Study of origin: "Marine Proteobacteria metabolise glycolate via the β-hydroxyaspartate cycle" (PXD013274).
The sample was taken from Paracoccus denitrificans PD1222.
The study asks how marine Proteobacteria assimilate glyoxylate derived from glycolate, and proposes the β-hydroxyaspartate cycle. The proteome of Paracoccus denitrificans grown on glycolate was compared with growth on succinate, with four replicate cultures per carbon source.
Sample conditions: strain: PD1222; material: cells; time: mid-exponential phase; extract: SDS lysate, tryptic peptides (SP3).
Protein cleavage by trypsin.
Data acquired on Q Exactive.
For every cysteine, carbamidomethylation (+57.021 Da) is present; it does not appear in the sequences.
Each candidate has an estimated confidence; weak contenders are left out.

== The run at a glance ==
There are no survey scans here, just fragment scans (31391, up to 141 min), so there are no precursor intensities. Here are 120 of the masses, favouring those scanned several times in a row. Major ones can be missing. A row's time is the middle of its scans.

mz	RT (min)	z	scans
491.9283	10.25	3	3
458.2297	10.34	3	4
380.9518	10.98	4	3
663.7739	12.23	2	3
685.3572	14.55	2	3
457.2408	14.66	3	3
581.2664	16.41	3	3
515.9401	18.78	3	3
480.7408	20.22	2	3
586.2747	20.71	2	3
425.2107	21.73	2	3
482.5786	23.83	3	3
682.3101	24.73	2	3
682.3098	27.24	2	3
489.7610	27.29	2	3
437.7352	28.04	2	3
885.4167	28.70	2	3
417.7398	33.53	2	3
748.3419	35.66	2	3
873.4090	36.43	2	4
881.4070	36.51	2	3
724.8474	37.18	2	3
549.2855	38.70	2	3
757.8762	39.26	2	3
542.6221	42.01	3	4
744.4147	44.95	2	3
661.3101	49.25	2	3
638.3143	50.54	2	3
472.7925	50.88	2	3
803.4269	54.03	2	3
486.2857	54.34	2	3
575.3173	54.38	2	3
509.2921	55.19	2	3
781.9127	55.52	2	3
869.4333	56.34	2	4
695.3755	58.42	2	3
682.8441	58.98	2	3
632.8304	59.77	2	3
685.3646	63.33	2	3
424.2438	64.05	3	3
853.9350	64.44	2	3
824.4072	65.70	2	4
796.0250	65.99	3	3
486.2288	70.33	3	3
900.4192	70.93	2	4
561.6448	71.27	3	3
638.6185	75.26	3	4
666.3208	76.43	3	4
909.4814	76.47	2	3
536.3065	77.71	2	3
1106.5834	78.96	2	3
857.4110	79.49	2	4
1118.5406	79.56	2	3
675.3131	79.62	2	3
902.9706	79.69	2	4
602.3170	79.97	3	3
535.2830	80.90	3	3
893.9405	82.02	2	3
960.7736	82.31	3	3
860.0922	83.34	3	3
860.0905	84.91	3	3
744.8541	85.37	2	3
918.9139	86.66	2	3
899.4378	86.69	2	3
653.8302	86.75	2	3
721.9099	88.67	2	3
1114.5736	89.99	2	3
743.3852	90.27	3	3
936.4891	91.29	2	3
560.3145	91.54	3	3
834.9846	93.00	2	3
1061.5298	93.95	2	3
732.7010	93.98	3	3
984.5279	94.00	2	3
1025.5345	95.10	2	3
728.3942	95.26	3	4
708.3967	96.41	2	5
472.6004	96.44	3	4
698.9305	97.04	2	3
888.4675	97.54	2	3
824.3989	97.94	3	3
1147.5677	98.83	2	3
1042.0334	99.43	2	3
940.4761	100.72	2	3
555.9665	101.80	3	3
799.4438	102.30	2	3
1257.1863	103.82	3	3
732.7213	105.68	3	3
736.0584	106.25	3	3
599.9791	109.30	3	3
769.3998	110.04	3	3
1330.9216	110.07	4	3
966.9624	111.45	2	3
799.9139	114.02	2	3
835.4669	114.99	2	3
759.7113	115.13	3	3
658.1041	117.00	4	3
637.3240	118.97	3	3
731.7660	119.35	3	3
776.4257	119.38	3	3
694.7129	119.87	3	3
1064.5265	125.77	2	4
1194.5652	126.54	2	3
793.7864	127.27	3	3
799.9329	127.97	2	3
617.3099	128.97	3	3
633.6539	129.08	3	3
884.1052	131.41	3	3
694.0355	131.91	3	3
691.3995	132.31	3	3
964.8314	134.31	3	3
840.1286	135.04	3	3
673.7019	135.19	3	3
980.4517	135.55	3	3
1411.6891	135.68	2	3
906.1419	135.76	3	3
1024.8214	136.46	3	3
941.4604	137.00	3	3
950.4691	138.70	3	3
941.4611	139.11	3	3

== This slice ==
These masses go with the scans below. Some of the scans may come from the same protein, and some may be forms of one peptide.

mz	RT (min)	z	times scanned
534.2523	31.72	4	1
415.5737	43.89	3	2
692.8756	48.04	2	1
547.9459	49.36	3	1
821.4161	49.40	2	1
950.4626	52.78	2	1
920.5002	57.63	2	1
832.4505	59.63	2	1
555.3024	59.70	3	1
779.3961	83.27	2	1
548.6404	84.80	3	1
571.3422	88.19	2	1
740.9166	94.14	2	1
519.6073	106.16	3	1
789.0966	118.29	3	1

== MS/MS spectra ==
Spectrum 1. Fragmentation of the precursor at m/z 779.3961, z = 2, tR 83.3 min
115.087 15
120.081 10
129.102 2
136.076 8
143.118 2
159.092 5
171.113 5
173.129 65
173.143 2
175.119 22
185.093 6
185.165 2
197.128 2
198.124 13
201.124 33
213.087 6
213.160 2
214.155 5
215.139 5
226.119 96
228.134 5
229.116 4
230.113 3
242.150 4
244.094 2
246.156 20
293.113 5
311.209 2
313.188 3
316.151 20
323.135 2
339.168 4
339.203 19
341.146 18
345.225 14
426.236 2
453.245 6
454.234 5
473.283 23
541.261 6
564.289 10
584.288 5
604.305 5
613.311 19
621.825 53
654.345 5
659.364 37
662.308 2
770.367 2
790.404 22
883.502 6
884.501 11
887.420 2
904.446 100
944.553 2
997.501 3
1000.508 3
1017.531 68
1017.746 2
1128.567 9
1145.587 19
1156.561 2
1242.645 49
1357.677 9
Labelled peaks: y1 175.119 | y2 246.156 | y3 345.225 | y4 473.283 | y5 659.364 | y6 790.404 | y7 904.446 | y8 1017.531 | y9 1145.587 | y10 1242.645 | y10^2 621.825 | y11 1357.677 | b2 201.124 | b3 316.151 | b5 541.261 | b6 654.345 | y7-NH3 887.420 | y8-NH3 1000.508 | y9-NH3 1128.567 | y10-NH3^2 613.311 | a2 173.129 | int VA-CO 143.118 | int VA 171.113 | int DP-CO 185.093 | int PQ-CO 198.124 | int DP 213.087 | int QI-CO 214.155 | int PQ 226.119 | int IN 228.134 | int QI 242.150 | int PQI 339.203 | int DPQ 341.146 | int PQIN 453.245 | int LDPQ 454.234 | int PQINM 584.288 | int PQINMW 770.367 | immonium W 159.092
Putative peptide: SLDPQINMWQVAR - high, 90%

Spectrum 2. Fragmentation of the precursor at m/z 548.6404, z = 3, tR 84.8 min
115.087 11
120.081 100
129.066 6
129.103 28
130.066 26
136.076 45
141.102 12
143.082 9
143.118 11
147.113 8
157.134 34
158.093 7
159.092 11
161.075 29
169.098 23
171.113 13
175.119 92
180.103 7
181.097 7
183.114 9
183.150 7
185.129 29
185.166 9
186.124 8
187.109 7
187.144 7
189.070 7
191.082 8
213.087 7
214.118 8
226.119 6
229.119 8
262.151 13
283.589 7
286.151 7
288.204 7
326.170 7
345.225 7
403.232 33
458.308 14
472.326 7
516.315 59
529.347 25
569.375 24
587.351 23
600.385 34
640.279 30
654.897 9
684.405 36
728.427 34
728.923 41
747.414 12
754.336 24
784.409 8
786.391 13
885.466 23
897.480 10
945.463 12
Labelled peaks: y1 175.119 | y3 345.225 | y4 458.308 | y5 529.347 | y6 600.385 | y12^2 654.897 | y13^2 728.427 | b2 189.070 | b8 945.463 | y1-NH3 158.093 | a2 161.075 | immonium F 120.081 | y13^2 iso1 728.923
Putative peptide: GMFVRPEQVAALVAR - very high, 99%
From: Phenylacetate-CoA ligase, putative (Pden_0054, A1AY27)

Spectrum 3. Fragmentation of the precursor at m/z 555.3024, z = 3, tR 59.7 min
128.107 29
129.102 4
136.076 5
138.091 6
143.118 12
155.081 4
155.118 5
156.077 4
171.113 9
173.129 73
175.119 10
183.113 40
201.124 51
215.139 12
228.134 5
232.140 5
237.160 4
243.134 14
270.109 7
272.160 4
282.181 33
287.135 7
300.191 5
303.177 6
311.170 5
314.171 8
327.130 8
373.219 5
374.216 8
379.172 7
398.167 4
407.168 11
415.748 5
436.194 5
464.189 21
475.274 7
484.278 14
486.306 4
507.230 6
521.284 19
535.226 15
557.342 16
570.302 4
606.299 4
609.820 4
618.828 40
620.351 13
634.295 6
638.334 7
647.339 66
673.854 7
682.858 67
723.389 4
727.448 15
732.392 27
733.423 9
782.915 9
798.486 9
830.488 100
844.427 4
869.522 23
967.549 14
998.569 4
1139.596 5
Labelled peaks: y1 175.119 | y2 232.140 | y3 303.177 | y4 374.216 | y5 521.284 | y6 620.351 | y8 830.488 | y8^2 415.748 | y9 967.549 | y9^2 484.278 | y11 1139.596 | y11^2 570.302 | y12^2 618.828 | y13^2 647.339 | y14^2 682.858 | y15^2 732.392 | y16^2 782.915 | b2 201.124 | b3 300.191 | y12-H2O^2 609.820 | y13-H2O^2 638.334 | y14-H2O^2 673.854 | y15-H2O^2 723.389 | b2-H2O 183.113 | b3-H2O 282.181 | a2 173.129 | int VA-CO 143.118 | int GP 155.081 | int VA 171.113 | int VAG 228.134 | int PGD 270.109 | int TVA 272.160 | int GPGD 327.130 | int PGDH 407.168
Putative peptide: VTVAGPGDHPLVFAAGR - very high, 99%
From: Flavin reductase domain protein, FMN-binding protein (Pden_2689, A1B5I2)

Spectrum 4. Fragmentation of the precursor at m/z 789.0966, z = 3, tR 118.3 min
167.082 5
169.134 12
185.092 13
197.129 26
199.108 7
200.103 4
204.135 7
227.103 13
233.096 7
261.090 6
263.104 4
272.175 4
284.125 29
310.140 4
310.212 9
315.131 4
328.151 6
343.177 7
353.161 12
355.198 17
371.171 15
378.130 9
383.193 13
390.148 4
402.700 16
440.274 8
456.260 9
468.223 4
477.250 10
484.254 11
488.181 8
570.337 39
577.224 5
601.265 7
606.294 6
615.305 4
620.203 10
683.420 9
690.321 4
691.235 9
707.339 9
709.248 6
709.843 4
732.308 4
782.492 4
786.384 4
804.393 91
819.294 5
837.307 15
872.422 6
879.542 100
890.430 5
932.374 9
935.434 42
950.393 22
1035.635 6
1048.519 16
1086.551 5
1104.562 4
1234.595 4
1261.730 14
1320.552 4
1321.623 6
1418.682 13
Labelled peaks: y6 570.337 | y7 683.420 | y8 782.492 | y9 879.542 | y9^2 440.274 | y11 1035.635 | y13 1261.730 | b8 890.430 | b10 1104.562 | y5-NH3 456.260 | b8-H2O 872.422 | b10-H2O 1086.551 | int PEG 284.125 | int TPE-H2O 310.140 | int PVI 310.212 | int TPE 328.151 | int PEGV 383.193
Putative peptide: QFEGLDTVLTPEGVPVIPGVAAR - high, 90%
From: Flavin reductase domain protein, FMN-binding protein (Pden_2689, A1B5I2)
Probably co-isolated: EMFDDAQIPSWIMPTECIGK (3+), giving y2 204.135 | b2 261.090 | y4 477.250 | y5 606.294 | y6 707.339 | b6 709.248 | y7 804.393 | b7 837.307 | y8 935.434 | b8 950.393 | y9 1048.519 | y10 1234.595 | b11 1320.552 | y12 1418.682

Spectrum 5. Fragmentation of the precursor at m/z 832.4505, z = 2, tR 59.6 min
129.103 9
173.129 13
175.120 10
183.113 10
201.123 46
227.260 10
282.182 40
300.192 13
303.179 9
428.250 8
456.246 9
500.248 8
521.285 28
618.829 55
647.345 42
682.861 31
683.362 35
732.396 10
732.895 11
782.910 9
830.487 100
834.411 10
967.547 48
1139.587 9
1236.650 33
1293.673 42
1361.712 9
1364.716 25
The same neutral mass as scan 3, in a different charge state and at about the same time. Shared peaks include that scan's y8, y9, y11, y12^2, y13^2, y14^2, y15^2 and y16^2.
Labelled peaks: y1 175.120 | y3 303.179 | y5 521.285 | y8 830.487 | y9 967.547 | y11 1139.587 | y12 1236.650 | y12^2 618.829 | y13 1293.673 | y13^2 647.345 | y14 1364.716 | y14^2 682.861 | y15^2 732.396 | y16^2 782.910 | b2 201.123 | b3 300.192 | b5 428.250 | b9 834.411 | b14 1361.712 | b2-H2O 183.113 | b3-H2O 282.182 | a2 173.129 | y14^2 iso1 683.362 | y15^2 iso1 732.895
Putative peptide: VTVAGPGDHPLVFAAGR - very high, 99%
From: Flavin reductase domain protein, FMN-binding protein (Pden_2689, A1B5I2)

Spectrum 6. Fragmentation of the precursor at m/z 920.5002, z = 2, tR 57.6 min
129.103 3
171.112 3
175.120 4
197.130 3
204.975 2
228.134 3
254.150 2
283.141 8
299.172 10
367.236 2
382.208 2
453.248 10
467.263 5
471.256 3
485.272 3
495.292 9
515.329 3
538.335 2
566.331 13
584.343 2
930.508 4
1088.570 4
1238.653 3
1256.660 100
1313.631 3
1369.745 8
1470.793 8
Labelled peaks: y1 175.120 | y4 515.329 | y8 930.508 | y10 1088.570 | y12 1256.660 | y13 1369.745 | y14 1470.793 | b2 171.112 | b3 228.134 | b4 299.172 | b6 471.256 | b7 584.343 | y12-H2O 1238.653 | b6-H2O 453.248 | b7-H2O 566.331
Putative peptide: AVGAATLPAGTGQTELQVR - very high, 99%
From: Phenylacetate-CoA ligase, putative (Pden_0054, A1AY27)

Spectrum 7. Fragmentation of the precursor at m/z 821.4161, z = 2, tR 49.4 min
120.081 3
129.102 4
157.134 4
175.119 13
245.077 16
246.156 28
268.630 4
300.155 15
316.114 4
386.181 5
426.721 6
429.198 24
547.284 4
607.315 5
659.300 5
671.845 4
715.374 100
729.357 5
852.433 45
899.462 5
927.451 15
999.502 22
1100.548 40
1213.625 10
Labelled peaks: y1 175.119 | y2 246.156 | y5 547.284 | y7 715.374 | y8 852.433 | y8^2 426.721 | y9 999.502 | y10 1100.548 | y11 1213.625 | y11^2 607.315 | y12^2 671.845 | y13^2 729.357 | b3 300.155 | b4 429.198 | b8 927.451 | a2 157.134 | a8 899.462 | int DE 245.077 | int ADE 316.114 | int TFH 386.181 | immonium F 120.081
Putative peptide: LADEITFHPATAEAR - very high, 99%
From: Flavin reductase domain protein, FMN-binding protein (Pden_2689, A1B5I2)

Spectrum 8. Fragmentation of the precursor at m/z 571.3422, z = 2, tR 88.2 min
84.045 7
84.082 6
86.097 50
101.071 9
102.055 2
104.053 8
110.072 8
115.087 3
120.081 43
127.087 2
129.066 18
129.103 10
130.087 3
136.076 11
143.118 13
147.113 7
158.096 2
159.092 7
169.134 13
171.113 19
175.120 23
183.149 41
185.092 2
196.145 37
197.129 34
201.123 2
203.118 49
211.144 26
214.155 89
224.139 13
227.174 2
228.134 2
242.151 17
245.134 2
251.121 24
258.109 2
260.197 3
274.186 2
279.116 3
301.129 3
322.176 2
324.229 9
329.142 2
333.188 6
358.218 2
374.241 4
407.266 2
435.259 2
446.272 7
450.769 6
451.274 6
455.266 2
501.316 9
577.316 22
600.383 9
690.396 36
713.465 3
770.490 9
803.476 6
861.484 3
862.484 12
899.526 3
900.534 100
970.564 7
Labelled peaks: y1 175.120 | y3 333.188 | y4 446.272 | y5 577.316 | y6 690.396 | y7 803.476 | y8 900.534 | y8^2 450.769 | b2 242.151 | b2-H2O 224.139 | b3-NH3 322.176 | b4-NH3 435.259 | a1 101.071 | a2 214.155 | int IP-CO 183.149 | int LS 201.123 | int IP 211.144 | int II 227.174 | int IM 245.134 | int IPI 324.229 | int IIM 358.218 | int PIIM 455.266 | immonium Q-NH3 84.045 | immonium L/I 86.097 | immonium M 104.053 | y8^2 iso1 451.274
Putative peptide: QIPIIMLSAR - very high, 99%
From: Phosphate regulon transcriptional regulatory protein PhoB (Pden_4325, A1BA45)

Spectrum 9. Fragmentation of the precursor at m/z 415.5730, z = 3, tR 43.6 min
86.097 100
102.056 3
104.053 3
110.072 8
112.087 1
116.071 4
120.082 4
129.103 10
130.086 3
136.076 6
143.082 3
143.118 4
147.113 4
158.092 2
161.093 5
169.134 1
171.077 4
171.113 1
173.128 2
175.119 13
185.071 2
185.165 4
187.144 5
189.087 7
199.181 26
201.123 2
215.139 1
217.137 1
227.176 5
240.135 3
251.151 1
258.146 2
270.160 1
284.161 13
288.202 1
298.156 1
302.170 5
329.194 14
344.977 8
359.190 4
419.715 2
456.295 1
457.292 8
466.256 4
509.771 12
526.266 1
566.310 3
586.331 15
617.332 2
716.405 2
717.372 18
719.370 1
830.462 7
Labelled peaks: y1 175.119 | y3 329.194 | y4 457.292 | y5 586.331 | y6 717.372 | y6^2 359.190 | y7 830.462 | y8^2 466.256 | y9^2 509.771 | y10^2 566.310 | b2 227.176 | y1-NH3 158.092 | a2 199.181 | int ST-CO 161.093 | int ST-H2O 171.077 | int LS-CO 173.128 | int TL-CO 187.144 | int ST 189.087 | int LS 201.123 | int TL 215.139 | int EK-H2O 240.135 | int EK 258.146 | int LST-H2O 284.161 | int LST 302.170 | immonium L/I 86.097 | immonium E 102.056 | immonium M 104.053 | immonium R-NH3 112.087
Putative peptide: LLSTLMEKPGR - very high, 99%
From: Phosphate regulon transcriptional regulatory protein PhoB (Pden_4325, A1BA45)

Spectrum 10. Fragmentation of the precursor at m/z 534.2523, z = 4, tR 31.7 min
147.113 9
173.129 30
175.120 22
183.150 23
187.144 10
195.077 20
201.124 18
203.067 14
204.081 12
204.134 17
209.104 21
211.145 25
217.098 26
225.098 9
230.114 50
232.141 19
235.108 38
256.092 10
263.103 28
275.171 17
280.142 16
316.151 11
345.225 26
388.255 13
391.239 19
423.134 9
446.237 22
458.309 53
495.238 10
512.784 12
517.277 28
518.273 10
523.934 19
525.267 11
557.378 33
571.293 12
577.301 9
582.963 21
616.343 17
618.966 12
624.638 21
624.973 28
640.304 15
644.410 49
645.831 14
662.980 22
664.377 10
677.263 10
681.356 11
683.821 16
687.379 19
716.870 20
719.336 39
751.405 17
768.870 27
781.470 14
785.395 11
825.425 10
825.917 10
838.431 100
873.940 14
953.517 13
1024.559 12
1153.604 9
Labelled peaks: y1 175.120 | y2 232.141 | y3 345.225 | y4 458.309 | y5 557.378 | y6 644.410 | y7 781.470 | y7^2 391.239 | y9 953.517 | y10 1024.559 | y10^2 512.784 | y11 1153.604 | y11^2 577.301 | y12^2 645.831 | y13^2 681.356 | y14^2 716.870 | y15^2 785.395 | y15^3 523.934 | y17^3 571.293 | y18^3 624.638 | y19^3 662.980 | b2 263.103 | b3 423.134 | b13^2 677.263 | a2 235.108 | int AAH 280.142 | y18^3 iso1 624.973
Putative peptide: FDCAAHAAHEAGDHSVLIGR - very high, 99%
From: Flavin reductase domain protein, FMN-binding protein (Pden_2689, A1B5I2)
Probably co-isolated: LSDAPLVASHSCAHAVAPSSR (4+), giving b2 201.124 | b3 316.151 | y4 446.237 | y5 517.277 | y6 616.343 | y7 687.379

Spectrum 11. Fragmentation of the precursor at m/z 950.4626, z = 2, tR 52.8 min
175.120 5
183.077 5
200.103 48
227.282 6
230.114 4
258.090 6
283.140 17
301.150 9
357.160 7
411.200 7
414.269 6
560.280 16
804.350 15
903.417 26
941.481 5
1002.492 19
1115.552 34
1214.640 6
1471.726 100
Labelled peaks: y1 175.120 | y5 560.280 | y7 804.350 | y8 903.417 | y9 1002.492 | y11 1214.640 | y13 1471.726 | b2 200.103 | b3 301.150 | b2-NH3 183.077 | b3-H2O 283.140 | b4-H2O 411.200 | int QT 230.114 | int PC 258.090 | int PCV 357.160
Putative peptide: AQTQPCVLVVEDEGAQR - very high, 99%
From: Phosphate regulon transcriptional regulatory protein PhoB (Pden_4325, A1BA45)

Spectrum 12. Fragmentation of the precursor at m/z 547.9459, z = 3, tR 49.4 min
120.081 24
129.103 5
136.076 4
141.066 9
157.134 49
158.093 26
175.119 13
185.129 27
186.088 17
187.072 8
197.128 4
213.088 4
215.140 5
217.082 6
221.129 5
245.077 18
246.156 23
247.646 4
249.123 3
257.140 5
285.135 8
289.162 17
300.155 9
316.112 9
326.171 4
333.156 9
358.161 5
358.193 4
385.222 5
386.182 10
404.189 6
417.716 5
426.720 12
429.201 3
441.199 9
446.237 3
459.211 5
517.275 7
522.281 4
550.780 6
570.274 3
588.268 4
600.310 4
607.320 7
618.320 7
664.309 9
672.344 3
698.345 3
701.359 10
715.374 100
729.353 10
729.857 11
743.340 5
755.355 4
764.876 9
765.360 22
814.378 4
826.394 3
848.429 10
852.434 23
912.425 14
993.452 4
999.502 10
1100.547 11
The same neutral mass as scan 7, in a different charge state and at about the same time. The peaks in common include that scan's y2, y7, y8, y8^2, y9, y10, y11^2 and y13^2.
Labelled peaks: y1 175.119 | y2 246.156 | y4 446.237 | y6 618.320 | y7 715.374 | y7^2 358.193 | y8 852.434 | y8^2 426.720 | y9 999.502 | y10 1100.547 | y10^2 550.780 | y11^2 607.320 | y13^2 729.353 | y14^2 764.876 | b2 185.129 | b3 300.155 | b4 429.201 | y1-NH3 158.093 | y6-H2O 600.310 | y7-NH3 698.345 | y8-H2O^2 417.716 | a2 157.134 | int AD 187.072 | int IT-H2O 197.128 | int IT 215.140 | int DE-CO 217.082 | int TF-CO 221.129 | int DE 245.077 | int TF 249.123 | int FH-CO 257.140 | int FH 285.135 | int ADE 316.112 | int DEI 358.161 | int TFH 386.182 | int DEIT 459.211 | immonium F 120.081 | y13^2 iso1 729.857
Putative peptide: LADEITFHPATAEAR - very high, 99%
From: Flavin reductase domain protein, FMN-binding protein (Pden_2689, A1B5I2)

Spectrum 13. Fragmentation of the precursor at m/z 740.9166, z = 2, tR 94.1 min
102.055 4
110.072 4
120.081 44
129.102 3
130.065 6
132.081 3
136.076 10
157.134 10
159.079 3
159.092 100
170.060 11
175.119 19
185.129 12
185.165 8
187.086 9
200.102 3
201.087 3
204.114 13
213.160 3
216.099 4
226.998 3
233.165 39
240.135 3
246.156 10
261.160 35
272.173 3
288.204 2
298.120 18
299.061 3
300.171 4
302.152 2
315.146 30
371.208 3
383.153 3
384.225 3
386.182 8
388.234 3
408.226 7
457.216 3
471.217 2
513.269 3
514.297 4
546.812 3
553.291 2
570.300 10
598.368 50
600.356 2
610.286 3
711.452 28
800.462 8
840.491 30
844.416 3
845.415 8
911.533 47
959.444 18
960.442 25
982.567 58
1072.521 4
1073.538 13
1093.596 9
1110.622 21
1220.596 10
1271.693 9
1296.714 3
Labelled peaks: y1 175.119 | y2 246.156 | y6 598.368 | y7 711.452 | y8 840.491 | y9 911.533 | y10 982.567 | y11 1110.622 | y12 1296.714 | b2 185.129 | b3 371.208 | b5 570.300 | y11-NH3 1093.596 | y11-H2O^2 546.812 | a2 157.134 | int QA 200.102 | int AE 201.087 | int PAA 240.135 | int LW-CO 272.173 | int LW 300.171 | int WQ 315.146 | int WQA 386.182 | int WQAA 457.216 | immonium E 102.055 | immonium W 159.092
Putative peptide: ALWQAAELPAAIAR - very high, 99%
From: Phenylacetate-CoA ligase, putative (Pden_0054, A1AY27)

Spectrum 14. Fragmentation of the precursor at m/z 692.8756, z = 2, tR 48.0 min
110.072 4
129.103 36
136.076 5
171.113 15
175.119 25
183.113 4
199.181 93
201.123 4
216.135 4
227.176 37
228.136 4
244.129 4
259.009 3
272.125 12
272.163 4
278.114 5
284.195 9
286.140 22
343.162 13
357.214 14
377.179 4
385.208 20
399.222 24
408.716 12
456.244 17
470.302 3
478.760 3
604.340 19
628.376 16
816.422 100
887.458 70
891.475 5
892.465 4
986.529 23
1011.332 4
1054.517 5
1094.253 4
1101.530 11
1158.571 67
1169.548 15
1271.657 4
Labelled peaks: y1 175.119 | y5 604.340 | y7 816.422 | y7^2 408.716 | y8 887.458 | y9 986.529 | y11 1158.571 | y12 1271.657 | b2 227.176 | b3 284.195 | b4 399.222 | a2 199.181 | int LG 171.113 | int VT-H2O 183.113 | int VT 201.123 | int QV 228.136 | int GDV 272.125 | int LGD 286.140 | int DQV 343.162 | int LGDV 385.208
Putative peptide: ILGDVAPDQVTTR - very high, 99%
From: Phenylacetate-CoA ligase, putative (Pden_0054, A1AY27)

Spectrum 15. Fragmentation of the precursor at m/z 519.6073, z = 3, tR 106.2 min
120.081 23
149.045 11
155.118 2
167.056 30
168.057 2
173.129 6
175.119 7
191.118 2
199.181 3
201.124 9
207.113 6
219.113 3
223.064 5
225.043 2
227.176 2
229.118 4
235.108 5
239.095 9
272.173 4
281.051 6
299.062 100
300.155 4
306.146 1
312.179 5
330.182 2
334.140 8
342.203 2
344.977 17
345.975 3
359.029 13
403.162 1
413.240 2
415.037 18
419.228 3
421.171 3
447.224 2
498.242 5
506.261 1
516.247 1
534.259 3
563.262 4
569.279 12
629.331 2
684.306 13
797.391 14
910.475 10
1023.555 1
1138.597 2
Labelled peaks: y1 175.119 | y2 312.179 | y4 498.242 | y5 569.279 | y6 684.306 | y7 797.391 | y8 910.475 | y9 1023.555 | b2 201.124 | b4 419.228 | b5 534.259 | y6-NH3^2 334.140 | y8-NH3^2 447.224 | b3-H2O 330.182 | b5-H2O 516.247 | b6-H2O 629.331 | a2 173.129 | a5 506.261 | int ADI 300.155 | int SFA 306.146 | int DII 342.203 | int ADII 413.240 | int SFAD 421.171 | immonium F 120.081
Putative peptide: LSFADIILDAGEHR - very high, 99%
From: Phosphate regulon transcriptional regulatory protein PhoB (Pden_4325, A1BA45)

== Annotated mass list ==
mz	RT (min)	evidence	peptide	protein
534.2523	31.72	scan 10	FDCAAHAAHEAGDHSVLIGR	Flavin reductase domain protein, FMN-binding protein (A1B5I2)
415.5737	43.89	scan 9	LLSTLMEKPGR	Phosphate regulon transcriptional regulatory protein PhoB (A1BA45)
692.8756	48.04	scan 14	ILGDVAPDQVTTR	Phenylacetate-CoA ligase, putative (A1AY27)
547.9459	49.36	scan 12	LADEITFHPATAEAR	Flavin reductase domain protein, FMN-binding protein (A1B5I2)
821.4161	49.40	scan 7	LADEITFHPATAEAR	Flavin reductase domain protein, FMN-binding protein (A1B5I2)
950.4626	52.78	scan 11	AQTQPCVLVVEDEGAQR	Phosphate regulon transcriptional regulatory protein PhoB (A1BA45)
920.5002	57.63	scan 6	AVGAATLPAGTGQTELQVR	Phenylacetate-CoA ligase, putative (A1AY27)
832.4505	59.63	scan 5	VTVAGPGDHPLVFAAGR	Flavin reductase domain protein, FMN-binding protein (A1B5I2)
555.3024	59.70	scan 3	VTVAGPGDHPLVFAAGR	Flavin reductase domain protein, FMN-binding protein (A1B5I2)
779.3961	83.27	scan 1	SLDPQINMWQVAR	-
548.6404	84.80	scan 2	GMFVRPEQVAALVAR	Phenylacetate-CoA ligase, putative (A1AY27)
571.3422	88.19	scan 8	QIPIIMLSAR	Phosphate regulon transcriptional regulatory protein PhoB (A1BA45)
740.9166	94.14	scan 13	ALWQAAELPAAIAR	Phenylacetate-CoA ligase, putative (A1AY27)
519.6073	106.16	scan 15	LSFADIILDAGEHR	Phosphate regulon transcriptional regulatory protein PhoB (A1BA45)
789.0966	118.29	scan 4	QFEGLDTVLTPEGVPVIPGVAAR	Flavin reductase domain protein, FMN-binding protein (A1B5I2)

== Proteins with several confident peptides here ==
- Scans 2, 6, 13 and 14: 4 peptides of Phenylacetate-CoA ligase, putative (Pden_0054, A1AY27). These scans cover residues 16-29, 39-51, 145-163 and 321-335 of its 405 residues.
- Scans 3, 4, 5, 7, 10 and 12: 4 peptides of Flavin reductase domain protein, FMN-binding protein (Pden_2689, A1B5I2). These scans cover residues 12-26, 110-152 and 156-172 of its 181 residues.
- Scans 8, 9, 11 and 15: 4 peptides of Phosphate regulon transcriptional regulatory protein PhoB (Pden_4325, A1BA45). These scans cover residues 2-18, 79-88, 135-148 and 165-175 of its 229 residues.